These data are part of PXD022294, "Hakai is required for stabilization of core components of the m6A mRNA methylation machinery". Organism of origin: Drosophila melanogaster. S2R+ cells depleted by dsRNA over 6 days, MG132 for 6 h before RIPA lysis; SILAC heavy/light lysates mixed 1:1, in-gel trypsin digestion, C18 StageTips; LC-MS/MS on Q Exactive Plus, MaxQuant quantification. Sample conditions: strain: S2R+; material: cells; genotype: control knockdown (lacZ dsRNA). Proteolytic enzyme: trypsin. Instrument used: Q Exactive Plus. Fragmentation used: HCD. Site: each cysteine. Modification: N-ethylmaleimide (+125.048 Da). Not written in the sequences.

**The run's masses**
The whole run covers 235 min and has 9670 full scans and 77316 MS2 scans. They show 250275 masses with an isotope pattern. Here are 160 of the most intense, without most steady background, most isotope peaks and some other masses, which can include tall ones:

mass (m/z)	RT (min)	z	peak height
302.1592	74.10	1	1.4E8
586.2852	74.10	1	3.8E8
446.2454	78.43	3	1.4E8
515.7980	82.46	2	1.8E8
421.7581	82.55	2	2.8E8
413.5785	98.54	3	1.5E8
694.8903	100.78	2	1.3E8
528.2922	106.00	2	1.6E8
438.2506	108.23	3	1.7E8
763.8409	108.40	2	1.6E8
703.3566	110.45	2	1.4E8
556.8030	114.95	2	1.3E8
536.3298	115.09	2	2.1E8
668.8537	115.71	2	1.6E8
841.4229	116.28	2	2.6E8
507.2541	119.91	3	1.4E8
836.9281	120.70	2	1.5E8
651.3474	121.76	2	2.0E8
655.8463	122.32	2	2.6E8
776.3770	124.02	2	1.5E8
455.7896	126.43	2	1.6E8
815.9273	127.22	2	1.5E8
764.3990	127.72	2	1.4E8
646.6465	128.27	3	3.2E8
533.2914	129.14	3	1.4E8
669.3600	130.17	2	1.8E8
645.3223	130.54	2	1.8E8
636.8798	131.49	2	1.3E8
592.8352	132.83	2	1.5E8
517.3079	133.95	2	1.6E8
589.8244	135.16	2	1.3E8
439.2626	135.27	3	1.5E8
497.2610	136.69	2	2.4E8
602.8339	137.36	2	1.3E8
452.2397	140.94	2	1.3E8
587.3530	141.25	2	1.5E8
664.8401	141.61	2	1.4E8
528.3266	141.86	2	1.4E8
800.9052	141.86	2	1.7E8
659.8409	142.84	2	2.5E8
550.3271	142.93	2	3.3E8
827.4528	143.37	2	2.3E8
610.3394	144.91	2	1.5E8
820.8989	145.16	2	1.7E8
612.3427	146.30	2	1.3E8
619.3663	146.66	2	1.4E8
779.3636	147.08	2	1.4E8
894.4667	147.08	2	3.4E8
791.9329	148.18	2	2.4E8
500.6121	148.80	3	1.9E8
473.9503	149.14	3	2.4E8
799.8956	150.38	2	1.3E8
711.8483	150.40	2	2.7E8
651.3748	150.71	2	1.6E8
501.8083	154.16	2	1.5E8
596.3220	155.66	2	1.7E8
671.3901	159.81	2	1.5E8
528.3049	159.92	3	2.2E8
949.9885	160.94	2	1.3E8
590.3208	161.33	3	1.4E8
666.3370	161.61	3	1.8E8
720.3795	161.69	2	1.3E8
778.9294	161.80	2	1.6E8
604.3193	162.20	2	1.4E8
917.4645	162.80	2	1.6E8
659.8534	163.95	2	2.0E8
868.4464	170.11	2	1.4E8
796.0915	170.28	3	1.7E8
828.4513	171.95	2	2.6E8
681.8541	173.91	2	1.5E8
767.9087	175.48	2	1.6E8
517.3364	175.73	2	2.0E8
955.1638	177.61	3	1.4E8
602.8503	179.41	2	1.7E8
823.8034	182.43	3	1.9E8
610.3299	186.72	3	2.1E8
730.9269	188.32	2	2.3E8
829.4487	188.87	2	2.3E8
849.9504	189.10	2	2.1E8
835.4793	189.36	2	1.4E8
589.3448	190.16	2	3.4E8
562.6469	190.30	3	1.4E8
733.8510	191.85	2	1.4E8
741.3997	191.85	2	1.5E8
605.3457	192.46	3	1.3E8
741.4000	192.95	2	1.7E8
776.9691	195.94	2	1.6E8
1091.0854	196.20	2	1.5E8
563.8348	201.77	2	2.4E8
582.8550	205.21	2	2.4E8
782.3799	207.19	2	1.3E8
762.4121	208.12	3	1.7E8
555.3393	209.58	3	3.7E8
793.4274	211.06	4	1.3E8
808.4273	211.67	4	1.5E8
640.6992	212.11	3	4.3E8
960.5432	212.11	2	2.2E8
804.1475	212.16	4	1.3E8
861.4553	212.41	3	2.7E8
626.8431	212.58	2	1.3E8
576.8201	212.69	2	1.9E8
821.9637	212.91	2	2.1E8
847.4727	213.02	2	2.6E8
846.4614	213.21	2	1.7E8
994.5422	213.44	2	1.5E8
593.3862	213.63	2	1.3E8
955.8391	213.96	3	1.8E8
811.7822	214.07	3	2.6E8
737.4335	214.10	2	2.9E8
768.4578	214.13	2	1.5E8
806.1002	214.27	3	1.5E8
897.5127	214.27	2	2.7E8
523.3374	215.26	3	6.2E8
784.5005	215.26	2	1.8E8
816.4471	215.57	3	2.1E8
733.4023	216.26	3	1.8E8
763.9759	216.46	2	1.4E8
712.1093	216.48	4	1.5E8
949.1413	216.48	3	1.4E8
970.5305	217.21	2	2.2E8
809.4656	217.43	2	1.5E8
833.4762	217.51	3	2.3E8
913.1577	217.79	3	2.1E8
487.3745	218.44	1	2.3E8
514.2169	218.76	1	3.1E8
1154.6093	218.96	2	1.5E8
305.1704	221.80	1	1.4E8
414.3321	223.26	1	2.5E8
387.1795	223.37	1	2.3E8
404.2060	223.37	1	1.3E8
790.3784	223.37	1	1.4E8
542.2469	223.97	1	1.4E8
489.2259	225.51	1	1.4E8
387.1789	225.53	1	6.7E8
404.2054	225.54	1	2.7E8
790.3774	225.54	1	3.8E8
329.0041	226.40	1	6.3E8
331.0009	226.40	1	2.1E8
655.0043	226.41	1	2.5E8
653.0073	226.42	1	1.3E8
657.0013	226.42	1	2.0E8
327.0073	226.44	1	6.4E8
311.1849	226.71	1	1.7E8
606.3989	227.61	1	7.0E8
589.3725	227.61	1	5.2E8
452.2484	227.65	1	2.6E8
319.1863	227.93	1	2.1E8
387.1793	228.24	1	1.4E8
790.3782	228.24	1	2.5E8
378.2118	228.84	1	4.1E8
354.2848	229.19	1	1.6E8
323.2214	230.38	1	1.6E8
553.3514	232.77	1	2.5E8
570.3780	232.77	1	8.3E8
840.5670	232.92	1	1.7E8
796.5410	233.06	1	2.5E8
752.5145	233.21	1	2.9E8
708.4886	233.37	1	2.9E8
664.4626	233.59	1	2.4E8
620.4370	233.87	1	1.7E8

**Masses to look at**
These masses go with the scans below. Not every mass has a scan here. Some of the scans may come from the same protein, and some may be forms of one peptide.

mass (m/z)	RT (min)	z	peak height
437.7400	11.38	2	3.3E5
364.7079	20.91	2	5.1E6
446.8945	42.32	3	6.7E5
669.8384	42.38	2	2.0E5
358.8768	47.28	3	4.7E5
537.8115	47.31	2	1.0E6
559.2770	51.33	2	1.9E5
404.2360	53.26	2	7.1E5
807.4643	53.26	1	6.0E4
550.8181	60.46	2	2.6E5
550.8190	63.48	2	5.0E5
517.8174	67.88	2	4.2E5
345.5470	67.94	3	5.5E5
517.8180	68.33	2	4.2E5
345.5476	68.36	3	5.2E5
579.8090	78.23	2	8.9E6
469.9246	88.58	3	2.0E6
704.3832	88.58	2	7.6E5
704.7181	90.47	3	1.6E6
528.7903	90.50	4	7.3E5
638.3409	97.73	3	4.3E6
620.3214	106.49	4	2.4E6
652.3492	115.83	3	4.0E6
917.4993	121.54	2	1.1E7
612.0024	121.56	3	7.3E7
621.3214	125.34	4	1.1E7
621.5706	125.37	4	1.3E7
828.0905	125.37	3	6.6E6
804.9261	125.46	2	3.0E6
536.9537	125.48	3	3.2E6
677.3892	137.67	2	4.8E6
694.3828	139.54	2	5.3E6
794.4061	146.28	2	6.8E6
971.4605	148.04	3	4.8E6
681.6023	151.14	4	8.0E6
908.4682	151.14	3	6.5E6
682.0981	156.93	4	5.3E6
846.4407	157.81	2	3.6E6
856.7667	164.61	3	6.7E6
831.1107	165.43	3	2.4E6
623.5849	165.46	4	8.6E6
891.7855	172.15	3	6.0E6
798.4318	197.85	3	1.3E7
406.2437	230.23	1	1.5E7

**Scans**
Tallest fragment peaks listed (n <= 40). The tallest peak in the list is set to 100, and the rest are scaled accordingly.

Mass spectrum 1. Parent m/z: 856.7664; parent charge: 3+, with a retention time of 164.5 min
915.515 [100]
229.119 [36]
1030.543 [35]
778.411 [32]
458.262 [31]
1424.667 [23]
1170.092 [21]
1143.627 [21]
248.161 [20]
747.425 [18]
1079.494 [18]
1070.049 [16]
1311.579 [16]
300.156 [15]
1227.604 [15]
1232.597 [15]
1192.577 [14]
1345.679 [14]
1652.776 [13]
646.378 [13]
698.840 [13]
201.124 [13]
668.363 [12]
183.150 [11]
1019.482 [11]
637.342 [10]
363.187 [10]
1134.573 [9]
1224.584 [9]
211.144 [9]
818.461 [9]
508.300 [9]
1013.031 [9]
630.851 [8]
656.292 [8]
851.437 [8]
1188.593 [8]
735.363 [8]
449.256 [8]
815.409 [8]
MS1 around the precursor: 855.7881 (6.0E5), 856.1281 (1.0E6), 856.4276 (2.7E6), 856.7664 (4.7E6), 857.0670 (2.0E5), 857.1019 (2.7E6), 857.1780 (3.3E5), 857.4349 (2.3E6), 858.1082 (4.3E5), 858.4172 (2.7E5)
Plausible peptides:
- IDAENGSIEHSTGILDPATGLIDTK at M+1, high, 99%
Source protein: Protein 4.1 homolog (cora, Q9V8R9)
Annotated peaks:
a2 201.124
b2 229.119
y2 248.161
b3 300.156
y3 363.187
y9-H2O^2 449.256
y9^2 458.262
y6 646.378
b13^2 656.292
y7 747.425
y8 818.461
y9 915.515
y20^2 1013.031
y10 1030.543
y21^2 1070.049
y22^2 1134.573
y11 1143.627
y23^2 1170.092
y24^2 1227.604
b13 1311.579
b14 1424.667
b16 1652.776

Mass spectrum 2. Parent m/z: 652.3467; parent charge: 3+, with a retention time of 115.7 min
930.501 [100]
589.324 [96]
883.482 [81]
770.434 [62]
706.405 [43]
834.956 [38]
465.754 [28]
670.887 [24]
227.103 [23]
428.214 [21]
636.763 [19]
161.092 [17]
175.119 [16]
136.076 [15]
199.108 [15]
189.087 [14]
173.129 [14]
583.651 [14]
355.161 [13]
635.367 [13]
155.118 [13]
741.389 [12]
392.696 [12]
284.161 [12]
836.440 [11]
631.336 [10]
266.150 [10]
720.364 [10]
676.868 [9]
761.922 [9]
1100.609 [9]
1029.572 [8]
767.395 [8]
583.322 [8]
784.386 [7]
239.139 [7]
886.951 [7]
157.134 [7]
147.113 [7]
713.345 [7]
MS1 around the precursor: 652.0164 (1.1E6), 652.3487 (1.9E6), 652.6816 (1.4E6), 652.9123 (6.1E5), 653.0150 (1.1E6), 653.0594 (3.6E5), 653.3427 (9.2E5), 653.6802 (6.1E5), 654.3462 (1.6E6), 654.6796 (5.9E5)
Plausible peptides:
- [Acetyl]-LQGSAVDAAAVPLSDSQKR, fairly high, 85%
Source protein: Protein 4.1 homolog (cora, Q9V8R9)
Annotated peaks:
y1 175.119
b2-H2O 266.150
b2 284.161
b4 428.214
y8^2 465.754
b7 713.345
y6 720.364
b8 784.386
y17^2 836.440
y8 930.501
y9 1029.572
y10 1100.609

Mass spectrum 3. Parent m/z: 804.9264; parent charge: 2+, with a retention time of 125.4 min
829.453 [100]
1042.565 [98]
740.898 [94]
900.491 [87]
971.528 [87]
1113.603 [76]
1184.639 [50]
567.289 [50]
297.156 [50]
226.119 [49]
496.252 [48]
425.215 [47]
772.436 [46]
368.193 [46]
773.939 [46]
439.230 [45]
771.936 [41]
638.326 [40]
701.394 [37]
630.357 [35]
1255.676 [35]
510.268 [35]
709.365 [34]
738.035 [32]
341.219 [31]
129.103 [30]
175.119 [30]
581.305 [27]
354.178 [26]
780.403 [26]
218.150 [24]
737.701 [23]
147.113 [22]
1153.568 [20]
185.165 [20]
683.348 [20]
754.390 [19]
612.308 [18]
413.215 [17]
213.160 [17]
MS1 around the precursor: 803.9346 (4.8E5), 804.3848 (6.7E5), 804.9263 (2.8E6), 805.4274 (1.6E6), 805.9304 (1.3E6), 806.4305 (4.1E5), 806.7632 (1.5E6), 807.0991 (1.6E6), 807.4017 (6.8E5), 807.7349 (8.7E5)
Plausible peptides:
- GAPGAAAAAAAGAAGAAAAAAK, high, 99%
Source protein: Protein 4.1 homolog (cora, Q9V8R9)
Annotated peaks:
y1-H2O 129.103
y1 147.113
y2 218.150
b3 226.119
int(APGA) 297.156
b5 354.178
int(PGAAA) 368.193
b6 425.215
int(PGAAAA) 439.230
b7 496.252
b8 567.289
y8 630.357
b9 638.326
y9 701.394
b10 709.365
y20^2 740.898
y10 772.436
b11 780.403
y11 829.453
y12 900.491
y13 971.528
y14 1042.565
y15 1113.603
y16 1184.639
y17 1255.676

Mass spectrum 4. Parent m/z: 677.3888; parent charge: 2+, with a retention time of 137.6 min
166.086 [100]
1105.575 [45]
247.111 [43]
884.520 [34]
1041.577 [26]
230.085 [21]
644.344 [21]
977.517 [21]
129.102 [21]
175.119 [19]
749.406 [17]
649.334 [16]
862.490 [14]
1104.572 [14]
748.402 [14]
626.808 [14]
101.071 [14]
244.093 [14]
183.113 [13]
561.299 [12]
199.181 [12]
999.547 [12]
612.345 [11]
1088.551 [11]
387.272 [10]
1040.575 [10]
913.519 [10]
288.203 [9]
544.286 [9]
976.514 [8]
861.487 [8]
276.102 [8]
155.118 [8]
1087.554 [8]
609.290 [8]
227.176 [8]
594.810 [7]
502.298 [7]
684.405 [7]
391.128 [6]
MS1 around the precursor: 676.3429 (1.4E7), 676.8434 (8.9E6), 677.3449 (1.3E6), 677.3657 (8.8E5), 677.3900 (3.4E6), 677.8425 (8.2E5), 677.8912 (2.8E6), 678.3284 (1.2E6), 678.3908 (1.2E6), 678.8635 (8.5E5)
Plausible peptides:
- LLQDPLLSPTTR, fairly high, 90%
Source protein: Protein 4.1 homolog (cora, Q9V8R9)
Annotated peaks:
Imm-Q 101.071
y1 175.119
a2 199.181
b2 227.176
y5 561.299
y8 884.520
y9 999.547
Probably mixed in: VM[Oxidation]QDLVM[Oxidation]DVLR [z=2] - b2 247.111, y2 288.203, y3 387.272, y4 502.298, y5 649.334, y6 748.402, y7 861.487, y8 976.514, y9 1104.572

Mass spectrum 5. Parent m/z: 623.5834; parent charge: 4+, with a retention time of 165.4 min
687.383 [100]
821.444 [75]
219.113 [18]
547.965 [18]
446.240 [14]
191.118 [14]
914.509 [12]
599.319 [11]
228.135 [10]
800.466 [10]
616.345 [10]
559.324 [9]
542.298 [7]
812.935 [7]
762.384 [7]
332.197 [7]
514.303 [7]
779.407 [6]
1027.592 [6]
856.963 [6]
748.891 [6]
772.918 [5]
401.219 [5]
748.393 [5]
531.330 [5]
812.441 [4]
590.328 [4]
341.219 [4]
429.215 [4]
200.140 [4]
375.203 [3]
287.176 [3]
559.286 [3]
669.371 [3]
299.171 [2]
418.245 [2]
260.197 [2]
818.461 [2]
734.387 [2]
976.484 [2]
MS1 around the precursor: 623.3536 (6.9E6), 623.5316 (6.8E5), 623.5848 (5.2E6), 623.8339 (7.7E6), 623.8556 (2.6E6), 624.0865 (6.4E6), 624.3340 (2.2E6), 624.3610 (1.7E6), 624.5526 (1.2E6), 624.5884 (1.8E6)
Plausible peptides:
- IGLAFNYAPGNENALKETAEKLK, fairly high, 90%
Source protein: Protein 4.1 homolog (cora, Q9V8R9)
Annotated peaks:
y2 260.197
int(NAL) 299.171
y7-NH3^2 401.219
y15^3 547.965
b6-NH3 599.319
b6 616.345
y12^2 687.383
b7-NH3 762.384
y14^2 772.918
b7 779.407
y15-H2O^2 812.441
y15-NH3^2 812.935
y7 818.461
y15^2 821.444
y16^2 856.963
Probably mixed in: AFLNIPPAQFK [z=2] - b2 219.113, b3 332.197, b4 446.240, b5 559.324, y5 590.328, y7 800.466, y8 914.509, y9 1027.592

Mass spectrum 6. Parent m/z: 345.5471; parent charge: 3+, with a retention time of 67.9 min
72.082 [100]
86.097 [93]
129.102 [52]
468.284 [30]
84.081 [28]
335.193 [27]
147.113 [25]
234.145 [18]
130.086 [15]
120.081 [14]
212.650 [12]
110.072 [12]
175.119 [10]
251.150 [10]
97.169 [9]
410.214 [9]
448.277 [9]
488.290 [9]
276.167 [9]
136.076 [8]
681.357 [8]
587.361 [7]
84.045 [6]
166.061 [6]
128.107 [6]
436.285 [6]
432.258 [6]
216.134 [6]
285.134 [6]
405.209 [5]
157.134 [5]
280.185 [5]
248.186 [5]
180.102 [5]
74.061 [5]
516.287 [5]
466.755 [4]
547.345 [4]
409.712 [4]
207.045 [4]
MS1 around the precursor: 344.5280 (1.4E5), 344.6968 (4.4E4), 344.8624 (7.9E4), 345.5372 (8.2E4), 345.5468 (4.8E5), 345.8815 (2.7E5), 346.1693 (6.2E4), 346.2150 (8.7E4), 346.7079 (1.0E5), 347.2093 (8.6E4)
Plausible peptides:
- VKIM[Oxidation]VITSK, high, 99%
Source protein: Protein 4.1 homolog (cora, Q9V8R9)
Annotated peaks:
Imm-V 72.082
y1^2 74.061
Imm-K-NH3 84.081
Imm-L/I 86.097
y1-H2O 129.102
y1-NH3 130.086
y1 147.113
y2-H2O 216.134
y2 234.145
y3 335.193
y8-CH4SO^2 436.285
y4 448.277
y8^2 468.284
b4 488.290
y5 547.345
b5 587.361

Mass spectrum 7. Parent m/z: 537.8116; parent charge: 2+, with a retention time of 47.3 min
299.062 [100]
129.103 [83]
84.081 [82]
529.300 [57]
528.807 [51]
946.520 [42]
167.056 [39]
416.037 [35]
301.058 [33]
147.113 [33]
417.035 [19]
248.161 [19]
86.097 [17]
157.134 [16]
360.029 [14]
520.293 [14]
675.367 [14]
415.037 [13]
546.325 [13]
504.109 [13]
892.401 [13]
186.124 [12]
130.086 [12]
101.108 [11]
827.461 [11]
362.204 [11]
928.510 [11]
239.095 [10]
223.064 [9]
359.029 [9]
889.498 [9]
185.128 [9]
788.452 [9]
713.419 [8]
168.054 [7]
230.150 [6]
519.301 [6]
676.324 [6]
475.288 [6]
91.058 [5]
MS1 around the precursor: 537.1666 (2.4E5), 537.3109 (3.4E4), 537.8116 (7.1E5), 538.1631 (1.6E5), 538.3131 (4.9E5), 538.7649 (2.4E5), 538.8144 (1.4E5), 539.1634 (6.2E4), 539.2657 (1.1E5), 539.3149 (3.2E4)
Plausible peptides:
- KGTLEALNTK, high, 99%
Source protein: Protein 4.1 homolog (cora, Q9V8R9)
Annotated peaks:
Imm-K-NH3 84.081
Imm-L/I 86.097
a1 101.108
y1-H2O 129.103
y1-NH3 130.086
y1 147.113
b2 186.124
y2-H2O 230.150
y2 248.161
y3 362.204
y4 475.288
precursor-H2O^2 528.807
b5 529.300
y5 546.325
y6 675.367
b7 713.419
y7 788.452
b8 827.461
y8 889.498
b9 928.510
y9 946.520

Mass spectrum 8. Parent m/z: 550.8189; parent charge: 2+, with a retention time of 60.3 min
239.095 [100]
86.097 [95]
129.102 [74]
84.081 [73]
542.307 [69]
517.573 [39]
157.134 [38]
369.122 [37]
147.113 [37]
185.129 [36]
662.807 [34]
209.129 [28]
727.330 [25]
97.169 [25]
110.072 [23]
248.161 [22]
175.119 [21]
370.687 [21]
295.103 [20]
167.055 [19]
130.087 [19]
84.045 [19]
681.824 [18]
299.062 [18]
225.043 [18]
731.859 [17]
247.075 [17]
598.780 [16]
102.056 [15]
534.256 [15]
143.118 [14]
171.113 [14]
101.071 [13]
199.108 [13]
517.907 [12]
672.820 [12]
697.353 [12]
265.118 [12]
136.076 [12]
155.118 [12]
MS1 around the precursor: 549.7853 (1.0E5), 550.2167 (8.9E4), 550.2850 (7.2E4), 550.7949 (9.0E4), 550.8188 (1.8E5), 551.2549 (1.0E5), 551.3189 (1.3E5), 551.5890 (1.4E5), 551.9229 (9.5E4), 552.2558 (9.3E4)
Plausible peptides: no confident match

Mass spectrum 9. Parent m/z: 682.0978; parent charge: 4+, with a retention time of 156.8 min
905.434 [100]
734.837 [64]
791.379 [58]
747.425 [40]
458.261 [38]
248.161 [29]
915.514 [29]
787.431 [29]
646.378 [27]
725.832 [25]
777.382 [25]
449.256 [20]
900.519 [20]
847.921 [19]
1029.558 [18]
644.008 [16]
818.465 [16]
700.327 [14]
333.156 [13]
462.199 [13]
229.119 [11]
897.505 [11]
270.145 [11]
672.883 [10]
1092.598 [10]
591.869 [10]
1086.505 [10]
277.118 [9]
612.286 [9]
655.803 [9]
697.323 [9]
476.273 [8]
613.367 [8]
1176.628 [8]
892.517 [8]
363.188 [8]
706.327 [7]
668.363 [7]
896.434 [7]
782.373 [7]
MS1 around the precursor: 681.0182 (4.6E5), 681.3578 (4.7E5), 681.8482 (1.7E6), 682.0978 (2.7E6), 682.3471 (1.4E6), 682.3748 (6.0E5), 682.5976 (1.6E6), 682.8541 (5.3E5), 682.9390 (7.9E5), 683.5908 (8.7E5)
Plausible peptides:
- RIDAEN[Deamidated]GSIEHSTGILDPATGLIDTK at M+1, fairly high, 90%
Source protein: Protein 4.1 homolog (cora, Q9V8R9)
Annotated peaks:
int(ID) 229.119
y2 248.161
int(PAT) 270.145
y3 363.188
y9-H2O^2 449.256
y9^2 458.261
y4 476.273
b11^2 612.286
y6 646.378
b12^2 655.803
b13-H2O^2 697.323
b6 700.327
b13^2 706.327
b14-H2O^2 725.832
b14^2 734.837
y7 747.425
b15-H2O^2 782.373
b15^2 791.379
y8 818.465
b16^2 847.921
b17-H2O^2 896.434
y9-H2O 897.505
b17^2 905.434
y9 915.514
b10 1086.505

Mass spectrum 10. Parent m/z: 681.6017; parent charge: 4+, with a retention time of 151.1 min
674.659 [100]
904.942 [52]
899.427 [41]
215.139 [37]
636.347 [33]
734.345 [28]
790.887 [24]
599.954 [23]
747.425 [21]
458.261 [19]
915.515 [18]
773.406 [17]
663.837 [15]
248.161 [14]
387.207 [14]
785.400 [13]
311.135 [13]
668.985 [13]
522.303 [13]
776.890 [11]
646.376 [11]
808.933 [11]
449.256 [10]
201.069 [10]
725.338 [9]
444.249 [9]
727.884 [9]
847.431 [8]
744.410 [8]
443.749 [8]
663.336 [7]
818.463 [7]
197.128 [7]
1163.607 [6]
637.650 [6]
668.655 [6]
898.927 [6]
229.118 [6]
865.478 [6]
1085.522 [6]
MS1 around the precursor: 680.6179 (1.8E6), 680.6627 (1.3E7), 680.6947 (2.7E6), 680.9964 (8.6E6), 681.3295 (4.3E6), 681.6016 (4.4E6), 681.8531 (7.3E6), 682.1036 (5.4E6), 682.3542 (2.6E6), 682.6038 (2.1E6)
Plausible peptides:
- RIDAENGSIEHSTGILDPATGLIDTK, fairly high, 90%
Source protein: Protein 4.1 homolog (cora, Q9V8R9)
Annotated peaks:
y2 248.161
y9-H2O^2 449.256
y9^2 458.261
y6 646.376
b14-H2O^2 725.338
b14^2 734.345
y7 747.425
b15^2 790.887
y8 818.463
b16^2 847.431
b17^2 904.942
y9 915.515
b10 1085.522

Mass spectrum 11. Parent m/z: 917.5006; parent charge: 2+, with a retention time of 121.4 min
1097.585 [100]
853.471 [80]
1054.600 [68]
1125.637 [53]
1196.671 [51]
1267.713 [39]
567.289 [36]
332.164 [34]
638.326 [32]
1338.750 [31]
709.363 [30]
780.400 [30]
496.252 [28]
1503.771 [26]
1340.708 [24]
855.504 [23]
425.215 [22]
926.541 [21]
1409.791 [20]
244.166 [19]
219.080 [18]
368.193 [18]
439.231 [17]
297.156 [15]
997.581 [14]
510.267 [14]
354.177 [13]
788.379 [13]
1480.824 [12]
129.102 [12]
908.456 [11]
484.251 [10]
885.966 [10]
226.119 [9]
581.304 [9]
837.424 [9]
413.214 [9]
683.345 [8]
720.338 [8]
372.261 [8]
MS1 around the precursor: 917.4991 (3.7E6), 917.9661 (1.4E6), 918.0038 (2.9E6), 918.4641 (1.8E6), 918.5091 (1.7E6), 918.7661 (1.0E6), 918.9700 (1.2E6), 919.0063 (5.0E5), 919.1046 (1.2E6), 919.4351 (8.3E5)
Compared with scan 3, the neutral mass is about 225.15 Da heavier. Recurring here: scan 3's b3, b5, b6, b7, b8, b9, b10 and b11. Shifted by that mass: that scan's y1 to 372.261 (y3 here), y8 to 855.504 (y10 here), y9 to 926.541 (y11 here), y10 to 997.581 (y12 here), y11 to 1054.600 (y13 here).
Plausible peptides:
- GAPGAAAAAAAGAAGAAAAAAKPK, high, 99%
Source protein: Protein 4.1 homolog (cora, Q9V8R9)
Annotated peaks:
y1-H2O 129.102
b3 226.119
y2 244.166
int(APGA) 297.156
b5 354.177
int(PGAAA) 368.193
y3 372.261
b6 425.215
int(PGAAAA) 439.231
b7 496.252
b8 567.289
b9 638.326
b10 709.363
b11 780.400
b12 837.424
y22^2 853.471
y10 855.504
b13 908.456
y11 926.541
y12 997.581
y13 1054.600
y14 1125.637
y15 1196.671
y16 1267.713
y17 1338.750
y18 1409.791
y19 1480.824
Probably mixed in: M[Oxidation]ALYGSVPVIYGHGAQR [z=2] - b2 219.080, b3 332.164, y7 788.379, y10 1097.585, y13 1340.708, y14 1503.771

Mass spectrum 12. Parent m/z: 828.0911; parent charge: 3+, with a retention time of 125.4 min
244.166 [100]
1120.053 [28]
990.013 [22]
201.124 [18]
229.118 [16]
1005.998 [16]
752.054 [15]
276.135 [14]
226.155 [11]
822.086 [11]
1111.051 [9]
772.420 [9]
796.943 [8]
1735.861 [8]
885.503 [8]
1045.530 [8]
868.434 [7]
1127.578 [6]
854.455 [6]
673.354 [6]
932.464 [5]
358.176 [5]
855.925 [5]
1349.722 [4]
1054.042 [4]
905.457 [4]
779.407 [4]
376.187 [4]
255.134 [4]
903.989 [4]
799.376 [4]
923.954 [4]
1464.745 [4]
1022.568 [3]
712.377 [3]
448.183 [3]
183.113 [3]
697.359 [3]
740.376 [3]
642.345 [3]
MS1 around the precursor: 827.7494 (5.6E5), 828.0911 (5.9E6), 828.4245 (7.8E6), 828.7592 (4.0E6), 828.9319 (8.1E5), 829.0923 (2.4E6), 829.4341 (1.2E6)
Plausible peptides:
- EVFQGDVDGKTGNLHLVSGVADPK, fairly high, 90%
Source protein: Protein 4.1 homolog (cora, Q9V8R9)
Annotated peaks:
a2 201.124
y2-H2O 226.155
b2 229.118
y2 244.166
int(FQ) 276.135
b3-H2O 358.176
b3 376.187
int(FQGD) 448.183
y7 673.354
y22^3 752.054
y8 772.420
y16^2 796.943
precursor-H2O^3 822.086
y17^2 854.455
b16^2 855.925
y9 885.503
y18^2 903.989
b17^2 905.457
y20^2 990.013
y10 1022.568
y21-NH3^2 1045.530
y21^2 1054.042
b22-H2O^2 1111.051
b22^2 1120.053
y22^2 1127.578

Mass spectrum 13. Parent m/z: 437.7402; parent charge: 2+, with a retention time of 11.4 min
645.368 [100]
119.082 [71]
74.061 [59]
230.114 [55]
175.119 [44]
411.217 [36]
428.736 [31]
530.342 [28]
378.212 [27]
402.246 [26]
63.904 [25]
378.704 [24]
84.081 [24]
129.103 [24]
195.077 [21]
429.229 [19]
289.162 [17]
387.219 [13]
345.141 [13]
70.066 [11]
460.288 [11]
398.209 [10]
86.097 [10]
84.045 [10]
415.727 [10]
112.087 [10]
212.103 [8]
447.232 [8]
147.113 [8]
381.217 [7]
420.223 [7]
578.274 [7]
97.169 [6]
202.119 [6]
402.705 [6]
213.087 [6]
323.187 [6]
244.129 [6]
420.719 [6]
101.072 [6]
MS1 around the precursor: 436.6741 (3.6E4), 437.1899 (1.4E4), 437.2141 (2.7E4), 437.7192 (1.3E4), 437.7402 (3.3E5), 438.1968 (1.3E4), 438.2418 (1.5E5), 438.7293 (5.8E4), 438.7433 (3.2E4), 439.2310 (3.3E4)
Plausible peptides:
- TQDKLNR, high, 99%
Source protein: Protein 4.1 homolog (cora, Q9V8R9)
Annotated peaks:
a1 74.061
Imm-Q-NH3 84.045
Imm-K-NH3 84.081
Imm-L/I 86.097
Imm-Q 101.072
Imm-R-NH3 112.087
y1 175.119
a2 202.119
b2-H2O 212.103
b2-NH3 213.087
b2 230.114
int(DK) 244.129
y2 289.162
y5^2 323.187
b3 345.141
y6-H2O^2 378.212
y6-NH3^2 378.704
y6^2 387.219
y3 402.246
precursor-H2O^2 428.736
precursor-NH3^2 429.229
y4 530.342
y5 645.368

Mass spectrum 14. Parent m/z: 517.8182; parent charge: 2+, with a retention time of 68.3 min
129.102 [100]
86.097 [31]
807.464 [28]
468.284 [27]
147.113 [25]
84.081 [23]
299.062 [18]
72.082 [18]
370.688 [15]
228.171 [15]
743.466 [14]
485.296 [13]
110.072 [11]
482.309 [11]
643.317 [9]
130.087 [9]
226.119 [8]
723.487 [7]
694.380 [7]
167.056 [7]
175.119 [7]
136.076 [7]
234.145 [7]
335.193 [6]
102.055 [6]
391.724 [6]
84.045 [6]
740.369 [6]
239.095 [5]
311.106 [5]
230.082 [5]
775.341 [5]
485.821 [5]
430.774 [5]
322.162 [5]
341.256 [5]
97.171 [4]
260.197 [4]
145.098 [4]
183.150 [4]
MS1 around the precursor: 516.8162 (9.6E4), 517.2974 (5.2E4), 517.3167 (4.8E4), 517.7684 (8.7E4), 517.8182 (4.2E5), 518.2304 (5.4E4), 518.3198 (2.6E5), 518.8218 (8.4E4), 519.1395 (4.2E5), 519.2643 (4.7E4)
The same neutral mass as scan 6, at another charge and at about the same time. The peaks in common include scan 6's y1, y2, y3 and y8^2.
Plausible peptides:
- VKIM[Oxidation]VITSK, high, 99%
Source protein: Protein 4.1 homolog (cora, Q9V8R9)
Annotated peaks:
Imm-V 72.082
Imm-K-NH3 84.081
Imm-L/I 86.097
y1-H2O 129.102
y1-NH3 130.087
y1 147.113
b2 228.171
y2 234.145
y3 335.193
b3 341.256
y8^2 468.284
precursor-CH4SO^2 485.821
y6 694.380
y7-CH4SO 743.466
y7 807.464

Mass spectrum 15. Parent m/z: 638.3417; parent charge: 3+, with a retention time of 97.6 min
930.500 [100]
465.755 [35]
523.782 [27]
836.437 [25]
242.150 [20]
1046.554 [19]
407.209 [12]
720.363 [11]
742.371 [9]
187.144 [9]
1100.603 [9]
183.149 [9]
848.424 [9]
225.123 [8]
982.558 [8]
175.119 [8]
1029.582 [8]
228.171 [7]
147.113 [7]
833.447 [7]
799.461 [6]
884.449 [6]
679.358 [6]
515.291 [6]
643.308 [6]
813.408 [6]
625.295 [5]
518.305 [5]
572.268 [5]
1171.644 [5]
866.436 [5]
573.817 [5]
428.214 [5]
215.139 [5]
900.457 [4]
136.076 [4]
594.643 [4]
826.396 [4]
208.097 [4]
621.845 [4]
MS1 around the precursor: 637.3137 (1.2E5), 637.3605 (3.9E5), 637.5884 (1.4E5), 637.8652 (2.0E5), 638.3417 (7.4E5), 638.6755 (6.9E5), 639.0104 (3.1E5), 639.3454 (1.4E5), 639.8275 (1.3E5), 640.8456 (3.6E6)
Compared with scan 2, this peptide measures about 42.02 Da lighter. Recurring here: that scan's y1, y6, y8, y8^2, y10 and y17^2. Moved by the same mass: scan 2's b2 to 242.150, b8 to 742.371.
Plausible peptides:
- LQGSAVDAAAVPLSDSQKR, high, 99%
Source protein: Protein 4.1 homolog (cora, Q9V8R9)
Annotated peaks:
y1 175.119
b2-NH3 225.123
b2 242.150
y8^2 465.755
y9^2 515.291
y4 518.305
y12^2 621.845
y13^2 679.358
y6 720.363
b8 742.371
b9 813.408
y7 833.447
y17^2 836.437
b10-H2O 866.436
b10 884.449
y8 930.500
y10 1100.603
y11 1171.644

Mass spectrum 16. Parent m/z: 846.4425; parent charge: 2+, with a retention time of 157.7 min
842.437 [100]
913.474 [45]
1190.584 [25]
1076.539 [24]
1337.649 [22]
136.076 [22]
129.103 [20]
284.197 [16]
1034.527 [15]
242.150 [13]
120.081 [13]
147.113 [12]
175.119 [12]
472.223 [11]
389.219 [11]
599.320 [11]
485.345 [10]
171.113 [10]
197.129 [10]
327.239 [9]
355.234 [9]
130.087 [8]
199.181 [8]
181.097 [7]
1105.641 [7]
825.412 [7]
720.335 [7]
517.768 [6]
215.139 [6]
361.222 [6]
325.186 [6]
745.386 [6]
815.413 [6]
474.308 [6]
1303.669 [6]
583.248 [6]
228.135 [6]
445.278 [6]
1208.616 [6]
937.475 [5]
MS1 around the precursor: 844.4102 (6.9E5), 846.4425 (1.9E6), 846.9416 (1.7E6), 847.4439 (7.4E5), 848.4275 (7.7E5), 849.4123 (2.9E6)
Plausible peptides:
- IGLAFNYAPGNENALK, high, 99%
Source protein: Protein 4.1 homolog (cora, Q9V8R9)
Annotated peaks:
Imm-F 120.081
y1-H2O 129.103
y1-NH3 130.087
Imm-Y 136.076
y1 147.113
b2 171.113
int(GLA) 242.150
b3 284.197
a4 327.239
b4 355.234
int(GLAF) 389.219
y4 445.278
int(PGNENA) 583.248
b6-NH3 599.320
y7 745.386
y8-NH3 825.412
y8 842.437
y9 913.474
y10 1076.539
y11 1190.584
y12 1337.649

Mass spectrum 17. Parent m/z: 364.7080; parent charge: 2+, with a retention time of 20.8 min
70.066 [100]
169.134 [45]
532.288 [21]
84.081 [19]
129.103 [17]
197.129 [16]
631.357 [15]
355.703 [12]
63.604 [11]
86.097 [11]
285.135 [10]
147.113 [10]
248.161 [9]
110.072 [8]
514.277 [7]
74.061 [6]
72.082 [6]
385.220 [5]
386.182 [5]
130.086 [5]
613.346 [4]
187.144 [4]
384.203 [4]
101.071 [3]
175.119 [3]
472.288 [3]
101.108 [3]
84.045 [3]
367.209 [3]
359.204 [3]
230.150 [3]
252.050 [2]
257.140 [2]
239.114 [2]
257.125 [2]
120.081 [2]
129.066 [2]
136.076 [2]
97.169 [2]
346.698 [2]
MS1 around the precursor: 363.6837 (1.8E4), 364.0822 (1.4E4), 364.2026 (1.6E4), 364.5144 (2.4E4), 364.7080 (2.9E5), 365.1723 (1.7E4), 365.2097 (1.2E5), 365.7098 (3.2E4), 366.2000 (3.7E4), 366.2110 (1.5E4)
Plausible peptides:
- AGQLSPR, very low, 30%
Source protein: Protein 4.1 homolog (cora, Q9V8R9), if the peptide is right
Annotated peaks:
Imm-P 70.066
Imm-Q-NH3 84.045
Imm-L/I 86.097
a2 101.071
b2 129.066
y1 175.119
b3-H2O 239.114
b3 257.125
precursor-H2O^2 355.703
y3 359.204
y4 472.288

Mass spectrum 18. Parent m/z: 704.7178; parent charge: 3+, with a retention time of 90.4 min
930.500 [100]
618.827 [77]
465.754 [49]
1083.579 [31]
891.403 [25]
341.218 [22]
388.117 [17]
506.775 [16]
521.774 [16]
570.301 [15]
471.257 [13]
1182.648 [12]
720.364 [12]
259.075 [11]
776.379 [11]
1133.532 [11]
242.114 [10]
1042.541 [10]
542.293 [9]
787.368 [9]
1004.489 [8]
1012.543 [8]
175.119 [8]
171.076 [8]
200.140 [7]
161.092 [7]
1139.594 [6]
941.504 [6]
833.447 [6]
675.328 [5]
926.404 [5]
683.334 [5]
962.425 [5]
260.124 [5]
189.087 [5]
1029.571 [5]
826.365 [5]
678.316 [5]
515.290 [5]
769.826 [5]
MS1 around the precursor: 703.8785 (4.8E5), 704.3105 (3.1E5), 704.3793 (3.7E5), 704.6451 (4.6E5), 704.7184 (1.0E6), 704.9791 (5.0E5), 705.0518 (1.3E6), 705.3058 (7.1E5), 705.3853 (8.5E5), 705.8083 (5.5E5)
Compared with scan 15, this peptide measures about 199.13 Da heavier. Shared peaks include scan 15's y1, y6, y7, y8, y8^2 and y9^2. Shifted by that mass: scan 15's b8 to 941.504 (b10 here), b9 to 1012.543 (b11 here), b10 to 1083.579 (b12 here).
Plausible peptides:
- AKLQGSAVDAAAVPLSDSQKR, fairly high, 90%
Source protein: Protein 4.1 homolog (cora, Q9V8R9)
Annotated peaks:
y1 175.119
b2 200.140
y8^2 465.754
b10^2 471.257
b11^2 506.775
y9^2 515.290
b12^2 542.293
y6 720.364
y7 833.447
y8 930.500
b10 941.504
b11 1012.543
y9 1029.571
b12 1083.579
b13 1182.648

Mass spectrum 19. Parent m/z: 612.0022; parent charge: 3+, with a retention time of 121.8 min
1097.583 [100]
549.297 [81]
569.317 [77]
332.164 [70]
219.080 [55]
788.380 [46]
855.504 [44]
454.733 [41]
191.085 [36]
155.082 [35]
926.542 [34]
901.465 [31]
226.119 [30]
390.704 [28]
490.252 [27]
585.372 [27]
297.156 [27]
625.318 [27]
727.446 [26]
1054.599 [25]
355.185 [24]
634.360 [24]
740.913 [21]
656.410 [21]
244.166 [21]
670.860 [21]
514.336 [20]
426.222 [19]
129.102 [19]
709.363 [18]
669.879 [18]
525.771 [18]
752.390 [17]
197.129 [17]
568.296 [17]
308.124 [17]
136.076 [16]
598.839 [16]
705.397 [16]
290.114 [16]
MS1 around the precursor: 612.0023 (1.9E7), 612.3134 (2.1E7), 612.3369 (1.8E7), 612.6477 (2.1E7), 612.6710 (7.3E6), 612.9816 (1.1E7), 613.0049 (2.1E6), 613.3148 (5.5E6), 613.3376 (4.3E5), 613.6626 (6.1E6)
Same neutral mass as scan 11, at another charge and at about the same time. Shared peaks include scan 11's b3, b10, y2, y10, y11 and y13.
Plausible peptides:
- GAPGAAAAAAAGAAGAAAAAAKPK, high, 98%
Source protein: Protein 4.1 homolog (cora, Q9V8R9)
Annotated peaks:
y1-H2O 129.102
b3 226.119
y2 244.166
int(APGA) 297.156
y5 514.336
y22^3 569.317
y6 585.372
y15^2 598.839
y16^2 634.360
y7 656.410
y17^2 669.879
y18^2 705.397
b10 709.363
y8 727.446
y19^2 740.913
y10 855.504
y11 926.542
y13 1054.599
Probably mixed in: M[Oxidation]ALYGSVPVIYGHGAQR [z=3] - b2 219.080, b3 332.164, y5 568.296, y6 625.318, y7 788.380, y8 901.465, y10 1097.583

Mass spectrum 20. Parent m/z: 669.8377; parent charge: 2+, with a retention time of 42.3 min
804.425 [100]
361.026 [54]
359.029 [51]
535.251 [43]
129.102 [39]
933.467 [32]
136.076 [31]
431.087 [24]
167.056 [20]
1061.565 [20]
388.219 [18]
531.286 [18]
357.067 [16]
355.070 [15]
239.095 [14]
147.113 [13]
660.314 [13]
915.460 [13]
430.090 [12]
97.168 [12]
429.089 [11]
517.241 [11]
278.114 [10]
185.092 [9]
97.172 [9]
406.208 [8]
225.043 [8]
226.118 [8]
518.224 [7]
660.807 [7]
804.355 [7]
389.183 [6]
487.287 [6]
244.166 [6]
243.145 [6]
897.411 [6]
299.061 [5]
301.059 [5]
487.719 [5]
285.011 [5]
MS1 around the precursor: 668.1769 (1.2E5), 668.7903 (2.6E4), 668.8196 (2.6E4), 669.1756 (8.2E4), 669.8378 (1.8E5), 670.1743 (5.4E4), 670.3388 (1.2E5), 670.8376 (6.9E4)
Plausible peptides:
- YNKEPGYVGPSK, high, 99%
Source protein: Protein 4.1 homolog (cora, Q9V8R9)
Annotated peaks:
y1-H2O 129.102
Imm-Y 136.076
y1 147.113
int(PS) 185.092
int(NK) 243.145
b2 278.114
y4 388.219
b3-NH3 389.183
b3 406.208
y5 487.287
b4-H2O 517.241
b4-NH3 518.224
y10^2 531.286
b4 535.251
y8 804.425
y9-H2O 915.460
y9 933.467
y10 1061.565

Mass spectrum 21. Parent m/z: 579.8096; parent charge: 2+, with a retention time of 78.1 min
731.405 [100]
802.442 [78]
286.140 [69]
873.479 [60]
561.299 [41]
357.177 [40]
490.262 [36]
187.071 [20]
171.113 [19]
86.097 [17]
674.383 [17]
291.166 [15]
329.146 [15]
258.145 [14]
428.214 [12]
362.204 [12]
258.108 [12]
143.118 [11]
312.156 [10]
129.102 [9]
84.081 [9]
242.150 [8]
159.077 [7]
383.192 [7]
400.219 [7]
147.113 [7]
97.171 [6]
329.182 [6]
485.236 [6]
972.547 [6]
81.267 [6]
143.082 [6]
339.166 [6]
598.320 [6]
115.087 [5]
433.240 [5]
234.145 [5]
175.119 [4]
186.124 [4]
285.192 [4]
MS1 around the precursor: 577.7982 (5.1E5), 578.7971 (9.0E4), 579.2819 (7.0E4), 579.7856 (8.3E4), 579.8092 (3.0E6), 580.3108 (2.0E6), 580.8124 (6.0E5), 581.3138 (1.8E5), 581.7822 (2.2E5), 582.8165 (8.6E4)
Plausible peptides:
- ADVAAGLAGAAGSK, high, 99%
Source protein: Protein 4.1 homolog (cora, Q9V8R9)
Annotated peaks:
Imm-K-NH3 84.081
Imm-L/I 86.097
int(AA-CO) 115.087
y1-H2O 129.102
int(AA) 143.082
int(VA-CO) 143.118
y1 147.113
a2 159.077
int(VA) 171.113
b2 187.071
y2 234.145
int(VAA) 242.150
a3 258.145
b3 286.140
y3 291.166
y8-NH3^2 329.182
b4-H2O 339.166
b4 357.177
y4 362.204
a5 400.219
b5 428.214
y5 433.240
b6 485.236
y6 490.262
y7 561.299
b7 598.320
y8 674.383
y9 731.405
y10 802.442
y11 873.479
y12 972.547

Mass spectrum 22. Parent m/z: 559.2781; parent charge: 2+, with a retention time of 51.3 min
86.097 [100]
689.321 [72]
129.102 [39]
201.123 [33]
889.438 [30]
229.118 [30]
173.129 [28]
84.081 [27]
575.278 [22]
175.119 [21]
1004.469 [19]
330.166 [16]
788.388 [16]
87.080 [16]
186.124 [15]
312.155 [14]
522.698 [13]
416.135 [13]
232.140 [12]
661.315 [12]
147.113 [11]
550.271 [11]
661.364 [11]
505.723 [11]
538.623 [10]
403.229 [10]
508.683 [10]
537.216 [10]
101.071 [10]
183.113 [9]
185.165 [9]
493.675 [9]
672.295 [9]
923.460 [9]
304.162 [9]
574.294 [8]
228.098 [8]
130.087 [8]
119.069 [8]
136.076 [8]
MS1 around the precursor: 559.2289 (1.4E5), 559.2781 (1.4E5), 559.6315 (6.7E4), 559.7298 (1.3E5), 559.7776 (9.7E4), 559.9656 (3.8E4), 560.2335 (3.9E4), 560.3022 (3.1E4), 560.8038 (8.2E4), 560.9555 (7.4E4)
Plausible peptides:
- IDTVNGDVER, high, 99%
Source protein: Protein 4.1 homolog (cora, Q9V8R9)
Annotated peaks:
Imm-L/I 86.097
y1 175.119
a2 201.123
b2 229.118
y2 304.162
b3-H2O 312.155
b3 330.166
y3 403.229
precursor-H2O^2 550.271
y5 575.278
y6-NH3 672.295
y6 689.321
y7 788.388
y8 889.438
y9 1004.469

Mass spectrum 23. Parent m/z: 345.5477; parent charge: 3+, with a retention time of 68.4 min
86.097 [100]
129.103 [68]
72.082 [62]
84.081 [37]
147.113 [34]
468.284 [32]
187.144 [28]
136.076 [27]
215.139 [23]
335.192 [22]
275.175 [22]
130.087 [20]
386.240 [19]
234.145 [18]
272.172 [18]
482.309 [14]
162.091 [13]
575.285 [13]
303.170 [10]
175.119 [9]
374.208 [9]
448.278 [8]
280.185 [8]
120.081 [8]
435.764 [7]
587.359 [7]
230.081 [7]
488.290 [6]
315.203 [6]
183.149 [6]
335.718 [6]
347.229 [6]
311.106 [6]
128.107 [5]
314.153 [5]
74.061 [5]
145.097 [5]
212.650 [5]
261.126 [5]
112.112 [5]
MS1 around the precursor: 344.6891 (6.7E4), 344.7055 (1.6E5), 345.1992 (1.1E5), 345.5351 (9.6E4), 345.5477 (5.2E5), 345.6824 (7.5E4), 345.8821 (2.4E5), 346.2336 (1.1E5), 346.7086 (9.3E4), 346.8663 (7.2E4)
The same neutral mass as scan 14, at another charge and at about the same time. Recurring here: scan 14's y1, y2, y3 and y8^2.
Plausible peptides:
- VKIM[Oxidation]VITSK, high, 99%
Source protein: Protein 4.1 homolog (cora, Q9V8R9)
Annotated peaks:
Imm-V 72.082
y1^2 74.061
Imm-K-NH3 84.081
Imm-L/I 86.097
y1-H2O 129.103
y1-NH3 130.087
y1 147.113
int(IT-CO) 187.144
int(IT) 215.139
y2 234.145
int(IM[Oxidation]) 261.126
y3 335.192
b8-H2O^2 435.764
y4 448.278
y8^2 468.284
b4 488.290
b5 587.359

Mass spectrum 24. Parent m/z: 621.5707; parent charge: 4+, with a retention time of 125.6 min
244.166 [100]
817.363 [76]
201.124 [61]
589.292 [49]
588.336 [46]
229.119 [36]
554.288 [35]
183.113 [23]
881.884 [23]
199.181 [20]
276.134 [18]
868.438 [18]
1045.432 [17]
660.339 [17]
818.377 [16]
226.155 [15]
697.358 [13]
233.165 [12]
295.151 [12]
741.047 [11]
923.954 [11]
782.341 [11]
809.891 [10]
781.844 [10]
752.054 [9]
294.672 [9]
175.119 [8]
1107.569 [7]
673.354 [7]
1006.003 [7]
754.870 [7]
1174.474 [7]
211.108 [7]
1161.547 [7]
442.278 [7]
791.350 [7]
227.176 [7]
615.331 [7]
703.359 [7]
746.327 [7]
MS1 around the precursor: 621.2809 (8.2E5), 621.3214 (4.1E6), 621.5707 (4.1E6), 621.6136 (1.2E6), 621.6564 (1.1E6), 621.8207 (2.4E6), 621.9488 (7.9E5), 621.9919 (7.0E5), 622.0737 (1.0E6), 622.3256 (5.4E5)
Plausible peptides:
- EVFQGDVDGKTGNLHLVSGVADPK at M+1, low, 60%
Source protein: Protein 4.1 homolog (cora, Q9V8R9), if the peptide is right
Annotated peaks:
a2 201.124
b2-H2O 211.108
y2-H2O 226.155
b2 229.119
y2 244.166
y20^3 660.339
y7 673.354
y22^3 752.054

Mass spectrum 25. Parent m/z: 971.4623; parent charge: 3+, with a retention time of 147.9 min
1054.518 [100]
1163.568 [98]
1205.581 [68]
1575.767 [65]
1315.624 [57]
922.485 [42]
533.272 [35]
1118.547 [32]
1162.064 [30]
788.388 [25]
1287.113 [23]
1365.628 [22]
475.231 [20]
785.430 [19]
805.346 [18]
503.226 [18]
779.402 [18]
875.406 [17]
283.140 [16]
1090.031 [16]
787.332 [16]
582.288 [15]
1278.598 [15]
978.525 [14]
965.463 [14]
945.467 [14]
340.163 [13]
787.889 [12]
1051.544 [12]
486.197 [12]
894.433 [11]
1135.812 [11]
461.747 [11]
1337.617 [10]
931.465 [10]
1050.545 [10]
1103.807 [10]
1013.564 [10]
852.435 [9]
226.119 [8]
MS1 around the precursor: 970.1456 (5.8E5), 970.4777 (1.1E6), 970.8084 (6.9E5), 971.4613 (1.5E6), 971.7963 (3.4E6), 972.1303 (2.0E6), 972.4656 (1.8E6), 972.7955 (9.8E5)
Plausible peptides:
- GPQGYSSGAPGSYKPISDPTADFLESQR, high, 99%
Source protein: Protein 4.1 homolog (cora, Q9V8R9)
Annotated peaks:
int(PQ) 226.119
b3 283.140
b4 340.163
a5 475.231
b5-NH3 486.197
b5 503.226
int(PGSYK) 533.272
y10^2 582.288
y6 779.402
b9-H2O 787.332
y14^2 788.388
b9 805.346
y15^2 852.435
b18^2 875.406
y7 894.433
y8 965.463
y19^2 1054.518
y20^2 1090.031
y21^2 1118.547
y22^2 1162.064
y10 1163.568
y23^2 1205.581
y11 1278.598
y24^2 1287.113
y25^2 1315.624
b14 1337.617
y12 1365.628
y14 1575.767

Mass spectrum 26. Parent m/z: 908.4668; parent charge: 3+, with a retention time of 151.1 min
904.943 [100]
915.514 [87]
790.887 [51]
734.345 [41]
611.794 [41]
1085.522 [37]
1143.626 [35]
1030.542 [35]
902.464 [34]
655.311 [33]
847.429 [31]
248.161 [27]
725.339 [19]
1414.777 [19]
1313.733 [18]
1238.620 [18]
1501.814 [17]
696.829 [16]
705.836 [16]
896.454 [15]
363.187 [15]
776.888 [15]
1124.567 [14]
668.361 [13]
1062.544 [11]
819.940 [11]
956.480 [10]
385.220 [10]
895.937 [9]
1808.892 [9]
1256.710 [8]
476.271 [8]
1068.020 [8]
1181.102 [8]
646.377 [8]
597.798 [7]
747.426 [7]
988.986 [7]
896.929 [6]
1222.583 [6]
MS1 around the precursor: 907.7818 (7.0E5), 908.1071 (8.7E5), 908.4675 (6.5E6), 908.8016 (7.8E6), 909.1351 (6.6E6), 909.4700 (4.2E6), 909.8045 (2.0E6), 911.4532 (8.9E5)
The same neutral mass as scan 10, at another charge and at about the same time. The peaks in common include scan 10's b14^2, b15^2, b16^2, b17^2, y2, y6, y7 and y9.
Plausible peptides:
- RIDAENGSIEHSTGILDPATGLIDTK, high, 99%
Source protein: Protein 4.1 homolog (cora, Q9V8R9)
Annotated peaks:
y2 248.161
y3 363.187
b3 385.220
y4 476.271
b11^2 611.794
y6 646.377
b12^2 655.311
b13-H2O^2 696.829
b13^2 705.836
b14-H2O^2 725.339
b14^2 734.345
y7 747.426
b15^2 790.887
y16^2 819.940
b16^2 847.429
b17-H2O^2 895.937
precursor-H2O^3 902.464
b17^2 904.943
y9 915.514
b9 956.480
b19^2 988.986
y10 1030.542
b21^2 1068.020
b10 1085.522
b22^2 1124.567
y11 1143.626
b23^2 1181.102
b11 1222.583
b24^2 1238.620
y12 1256.710
y13 1313.733
y14 1414.777
y15 1501.814
b17 1808.892

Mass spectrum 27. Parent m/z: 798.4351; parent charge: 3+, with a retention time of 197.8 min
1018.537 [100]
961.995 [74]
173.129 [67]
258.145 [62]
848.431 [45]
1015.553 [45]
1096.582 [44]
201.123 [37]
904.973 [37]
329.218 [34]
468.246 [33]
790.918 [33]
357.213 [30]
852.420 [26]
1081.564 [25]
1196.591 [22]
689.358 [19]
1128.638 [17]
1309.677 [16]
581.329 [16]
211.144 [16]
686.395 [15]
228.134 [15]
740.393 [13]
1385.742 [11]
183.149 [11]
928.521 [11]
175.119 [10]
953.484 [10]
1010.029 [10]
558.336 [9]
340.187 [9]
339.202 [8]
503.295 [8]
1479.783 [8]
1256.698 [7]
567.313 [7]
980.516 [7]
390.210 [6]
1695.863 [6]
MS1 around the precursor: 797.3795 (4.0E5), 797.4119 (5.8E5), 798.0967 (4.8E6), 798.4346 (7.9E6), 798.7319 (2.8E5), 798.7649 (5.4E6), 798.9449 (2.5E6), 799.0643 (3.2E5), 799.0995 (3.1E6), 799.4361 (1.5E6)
Plausible peptides:
- SLGVLNLDTGLLDTKYGEINTR at M+1, fairly high, 90%
Source protein: Protein 4.1 homolog (cora, Q9V8R9)
Annotated peaks:
a2 173.129
y1 175.119
b2 201.123
int(LN) 228.134
b3 258.145
a4 329.218
b4-H2O 339.202
b4 357.213
y3 390.210
y4 503.295
b6-NH3 567.313
y6 689.358
y13^2 740.393
y14^2 790.918
y15^2 848.431
y7 852.420
y16^2 904.973
y17^2 961.995
y8 980.516
y18-NH3^2 1010.029
y18^2 1018.537
y9 1081.564
y20^2 1096.582
y10 1196.591
y11 1309.677
y13 1479.783
y15 1695.863

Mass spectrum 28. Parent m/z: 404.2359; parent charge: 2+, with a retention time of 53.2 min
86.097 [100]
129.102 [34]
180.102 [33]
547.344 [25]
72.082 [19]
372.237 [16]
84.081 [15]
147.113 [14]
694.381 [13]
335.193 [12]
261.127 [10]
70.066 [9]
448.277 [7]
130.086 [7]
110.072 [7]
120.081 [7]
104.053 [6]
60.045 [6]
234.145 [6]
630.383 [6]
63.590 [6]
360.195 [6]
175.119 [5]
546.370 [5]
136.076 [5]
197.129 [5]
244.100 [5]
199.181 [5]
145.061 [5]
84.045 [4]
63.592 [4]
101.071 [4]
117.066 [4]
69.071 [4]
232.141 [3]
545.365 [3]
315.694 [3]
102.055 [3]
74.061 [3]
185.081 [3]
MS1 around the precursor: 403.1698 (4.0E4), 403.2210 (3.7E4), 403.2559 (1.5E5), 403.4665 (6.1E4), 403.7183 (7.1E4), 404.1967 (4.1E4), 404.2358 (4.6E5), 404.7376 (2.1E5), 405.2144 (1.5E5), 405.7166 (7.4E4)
Compared with scan 6, this peptide measures about 227.16 Da lighter. Recurring here: scan 6's y1, y2, y3, y4 and y5. Shifted by that mass: scan 6's b4 to 261.127 (b2 here), b5 to 360.195 (b3 here).
Plausible peptides:
- IM[Oxidation]VITSK, high, 99%
Source protein: Protein 4.1 homolog (cora, Q9V8R9)
Annotated peaks:
Imm-S 60.045
Imm-V 72.082
Imm-T 74.061
Imm-K-NH3 84.081
Imm-L/I 86.097
Imm-M 104.053
y1-H2O 129.102
y1-NH3 130.086
y1 147.113
b2-CH4SO 197.129
y2 234.145
b2 261.127
y3 335.193
b3 360.195
precursor-CH4SO^2 372.237
y4 448.277
y5 547.344
y6-CH4SO 630.383
y6 694.381

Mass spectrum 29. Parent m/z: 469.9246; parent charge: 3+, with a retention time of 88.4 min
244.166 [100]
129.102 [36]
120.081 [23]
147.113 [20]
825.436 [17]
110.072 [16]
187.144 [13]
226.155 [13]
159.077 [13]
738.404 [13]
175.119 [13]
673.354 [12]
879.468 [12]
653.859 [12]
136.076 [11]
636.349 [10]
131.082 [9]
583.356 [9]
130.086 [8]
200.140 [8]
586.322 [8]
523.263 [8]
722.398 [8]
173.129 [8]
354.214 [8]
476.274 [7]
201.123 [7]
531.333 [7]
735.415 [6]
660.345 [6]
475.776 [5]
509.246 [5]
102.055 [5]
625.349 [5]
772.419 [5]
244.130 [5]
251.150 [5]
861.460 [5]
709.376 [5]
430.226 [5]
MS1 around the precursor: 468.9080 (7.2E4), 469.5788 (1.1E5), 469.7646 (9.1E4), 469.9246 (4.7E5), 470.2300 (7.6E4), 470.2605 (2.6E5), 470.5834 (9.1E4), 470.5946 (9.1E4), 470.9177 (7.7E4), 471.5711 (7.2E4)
Relative to scan 12, this peptide measures about 1074.50 Da lighter. Recurring here: scan 12's y2, y7 and y8.
Plausible peptides:
- TGNLHLVSGVADPK, high, 99%
Source protein: Protein 4.1 homolog (cora, Q9V8R9)
Annotated peaks:
Imm-H 110.072
y1-H2O 129.102
y1-NH3 130.086
a2 131.082
y1 147.113
b2 159.077
y2-H2O 226.155
int(VSG) 244.130
y2 244.166
int(LH) 251.150
y4 430.226
b5 523.263
y6 586.322
y12^2 625.349
b6 636.349
y13^2 653.859
y7 673.354
b7 735.415
y8 772.419
b9-H2O 861.460
b9 879.468

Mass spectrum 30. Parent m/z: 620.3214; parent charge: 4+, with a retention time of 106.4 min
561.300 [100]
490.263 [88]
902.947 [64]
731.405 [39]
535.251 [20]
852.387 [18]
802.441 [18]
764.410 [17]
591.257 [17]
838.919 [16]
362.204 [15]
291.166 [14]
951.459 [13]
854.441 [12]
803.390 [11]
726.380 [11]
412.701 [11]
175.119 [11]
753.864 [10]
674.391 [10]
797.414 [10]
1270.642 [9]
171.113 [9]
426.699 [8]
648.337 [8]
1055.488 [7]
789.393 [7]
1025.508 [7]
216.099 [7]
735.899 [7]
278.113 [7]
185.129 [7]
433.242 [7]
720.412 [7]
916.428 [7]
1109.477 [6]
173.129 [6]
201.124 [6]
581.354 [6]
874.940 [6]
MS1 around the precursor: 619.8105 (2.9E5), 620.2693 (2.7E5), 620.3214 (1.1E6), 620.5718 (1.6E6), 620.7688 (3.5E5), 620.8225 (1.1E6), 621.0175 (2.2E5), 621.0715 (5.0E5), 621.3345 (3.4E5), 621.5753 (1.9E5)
Compared with scan 21, this peptide measures about 1319.65 Da heavier. Shared peaks include scan 21's y3, y4, y5, y6, y7, y9 and y10.
Plausible peptides:
- YNKEPGYVGPSKADVAAGLAGAAGSK, high, 99%
Source protein: Protein 4.1 homolog (cora, Q9V8R9)
Annotated peaks:
int(VA) 171.113
int(LA) 185.129
int(AGS) 216.099
b2 278.113
y3 291.166
y4 362.204
b7^2 426.699
y5 433.242
y6 490.263
b4 535.251
y7 561.300
y9 731.405
y17^2 735.899
b14^2 753.864
y18^2 764.410
y10 802.441
b16^2 838.919
b7 852.387
b18^2 902.947
b8 951.459

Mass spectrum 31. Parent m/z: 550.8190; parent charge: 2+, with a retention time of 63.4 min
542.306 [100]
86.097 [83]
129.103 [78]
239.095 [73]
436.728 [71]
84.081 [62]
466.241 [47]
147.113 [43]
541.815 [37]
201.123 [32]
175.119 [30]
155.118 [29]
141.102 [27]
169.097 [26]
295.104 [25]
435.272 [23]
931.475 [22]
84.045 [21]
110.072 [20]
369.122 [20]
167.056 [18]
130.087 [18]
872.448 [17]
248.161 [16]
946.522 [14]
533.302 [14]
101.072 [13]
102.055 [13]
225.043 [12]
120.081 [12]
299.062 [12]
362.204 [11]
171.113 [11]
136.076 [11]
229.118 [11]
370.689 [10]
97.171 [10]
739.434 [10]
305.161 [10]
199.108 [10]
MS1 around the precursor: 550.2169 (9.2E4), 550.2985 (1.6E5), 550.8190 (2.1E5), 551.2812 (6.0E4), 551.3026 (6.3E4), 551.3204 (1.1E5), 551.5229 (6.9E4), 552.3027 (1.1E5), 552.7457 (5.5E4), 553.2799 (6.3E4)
Plausible peptides:
- [Delta:H(2)C(2)]-KGTLEALNTK, low, 40%
Source protein: Protein 4.1 homolog (cora, Q9V8R9), if the peptide is right
Annotated peaks:
Imm-E-H2O 84.045
Imm-K-NH3 84.081
Imm-L/I 86.097
Imm-E 102.055
y1-H2O 129.103
y1-NH3 130.087
y1 147.113
b1 155.118
y2 248.161
y3 362.204
precursor-H2O^2 541.815
precursor-NH3^2 542.306
b7 739.434
y9 946.522

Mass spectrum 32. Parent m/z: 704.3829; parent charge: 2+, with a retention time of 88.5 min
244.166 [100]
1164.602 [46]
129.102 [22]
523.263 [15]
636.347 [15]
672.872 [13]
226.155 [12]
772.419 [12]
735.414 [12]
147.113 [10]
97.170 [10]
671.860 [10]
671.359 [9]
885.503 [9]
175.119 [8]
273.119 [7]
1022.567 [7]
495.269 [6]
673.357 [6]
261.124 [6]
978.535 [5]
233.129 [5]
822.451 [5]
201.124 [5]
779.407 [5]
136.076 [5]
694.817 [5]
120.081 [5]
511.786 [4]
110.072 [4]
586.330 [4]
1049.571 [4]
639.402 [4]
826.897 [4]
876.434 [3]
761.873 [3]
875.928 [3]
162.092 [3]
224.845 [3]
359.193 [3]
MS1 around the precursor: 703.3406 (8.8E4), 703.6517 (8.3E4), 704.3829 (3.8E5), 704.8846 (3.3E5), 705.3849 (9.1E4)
Same neutral mass as scan 29, at another charge and at about the same time. Shared peaks include that scan's b5, b6, b7, y1, y2, y7 and y8.
Plausible peptides:
- TGNLHLVSGVADPK, high, 99%
Source protein: Protein 4.1 homolog (cora, Q9V8R9)
Annotated peaks:
Imm-H 110.072
y1-H2O 129.102
y1 147.113
y2-H2O 226.155
y2 244.166
b3 273.119
y3 359.193
a5 495.269
y10^2 511.786
b5 523.263
b6 636.347
y7 673.357
b7 735.414
y8 772.419
b8 822.451
y9 885.503
b10 978.535
y10 1022.567
b11 1049.571
b12 1164.602

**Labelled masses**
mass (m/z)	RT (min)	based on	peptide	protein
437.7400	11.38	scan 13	TQDKLNR	cora
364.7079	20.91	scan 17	AGQLSPR (only a guess)	cora, if the peptide is right
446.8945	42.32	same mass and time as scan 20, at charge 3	YNKEPGYVGPSK	cora
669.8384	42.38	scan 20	YNKEPGYVGPSK	cora
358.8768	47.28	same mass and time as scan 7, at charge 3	KGTLEALNTK	cora
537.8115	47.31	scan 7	KGTLEALNTK	cora
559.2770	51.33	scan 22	IDTVNGDVER	cora
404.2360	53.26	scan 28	IM[Oxidation]VITSK	cora
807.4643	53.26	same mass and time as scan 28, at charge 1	IM[Oxidation]VITSK	cora
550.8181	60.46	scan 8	unknown	-
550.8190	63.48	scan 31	[Delta:H(2)C(2)]-KGTLEALNTK (only a guess)	cora, if the peptide is right
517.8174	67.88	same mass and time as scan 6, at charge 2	VKIM[Oxidation]VITSK	cora
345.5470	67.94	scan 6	VKIM[Oxidation]VITSK	cora
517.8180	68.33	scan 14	VKIM[Oxidation]VITSK	cora
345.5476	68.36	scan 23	VKIM[Oxidation]VITSK	cora
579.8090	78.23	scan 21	ADVAAGLAGAAGSK	cora
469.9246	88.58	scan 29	TGNLHLVSGVADPK	cora
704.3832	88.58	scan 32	TGNLHLVSGVADPK	cora
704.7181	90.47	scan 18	AKLQGSAVDAAAVPLSDSQKR	cora
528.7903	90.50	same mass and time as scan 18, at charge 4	AKLQGSAVDAAAVPLSDSQKR	cora
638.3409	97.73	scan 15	LQGSAVDAAAVPLSDSQKR	cora
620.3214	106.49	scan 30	YNKEPGYVGPSKADVAAGLAGAAGSK	cora
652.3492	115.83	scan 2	[Acetyl]-LQGSAVDAAAVPLSDSQKR	cora
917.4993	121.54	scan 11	GAPGAAAAAAAGAAGAAAAAAKPK	cora
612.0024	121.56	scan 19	GAPGAAAAAAAGAAGAAAAAAKPK	cora
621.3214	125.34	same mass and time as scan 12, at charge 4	EVFQGDVDGKTGNLHLVSGVADPK	cora
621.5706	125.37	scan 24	EVFQGDVDGKTGNLHLVSGVADPK at M+1 (uncertain)	cora, if the peptide is right
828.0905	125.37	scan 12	EVFQGDVDGKTGNLHLVSGVADPK	cora
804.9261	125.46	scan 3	GAPGAAAAAAAGAAGAAAAAAK	cora
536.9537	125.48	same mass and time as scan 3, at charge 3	GAPGAAAAAAAGAAGAAAAAAK	cora
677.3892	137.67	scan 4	LLQDPLLSPTTR	cora
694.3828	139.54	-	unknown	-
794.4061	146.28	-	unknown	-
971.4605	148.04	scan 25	GPQGYSSGAPGSYKPISDPTADFLESQR	cora
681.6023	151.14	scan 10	RIDAENGSIEHSTGILDPATGLIDTK	cora
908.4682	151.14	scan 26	RIDAENGSIEHSTGILDPATGLIDTK	cora
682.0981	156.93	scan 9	RIDAEN[Deamidated]GSIEHSTGILDPATGLIDTK at M+1	cora
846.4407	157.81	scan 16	IGLAFNYAPGNENALK	cora
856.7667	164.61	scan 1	IDAENGSIEHSTGILDPATGLIDTK at M+1	cora
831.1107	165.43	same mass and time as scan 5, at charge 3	IGLAFNYAPGNENALKETAEKLK	cora
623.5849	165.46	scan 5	IGLAFNYAPGNENALKETAEKLK	cora
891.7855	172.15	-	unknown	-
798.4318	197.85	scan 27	SLGVLNLDTGLLDTKYGEINTR at M+1	cora
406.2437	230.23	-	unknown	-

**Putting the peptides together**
- Scans 1, 2, 3, 4, 5, 6, 7, 9, 10, 11, 12, 13, 14, 15, 16, 18, 19, 20, 21, 22, 23, 25, 26, 27, 28, 29, 30 and 32: 21 peptides of Protein 4.1 homolog (cora, Q9V8R9). These scans cover residues 605-627, 635-641, 652-684, 691-744, 755-778, 782-790, 797-822, 830-839, 844-867 and 905-936 of its 1698 residues. Scans 17, 24 and 31 may belong here too.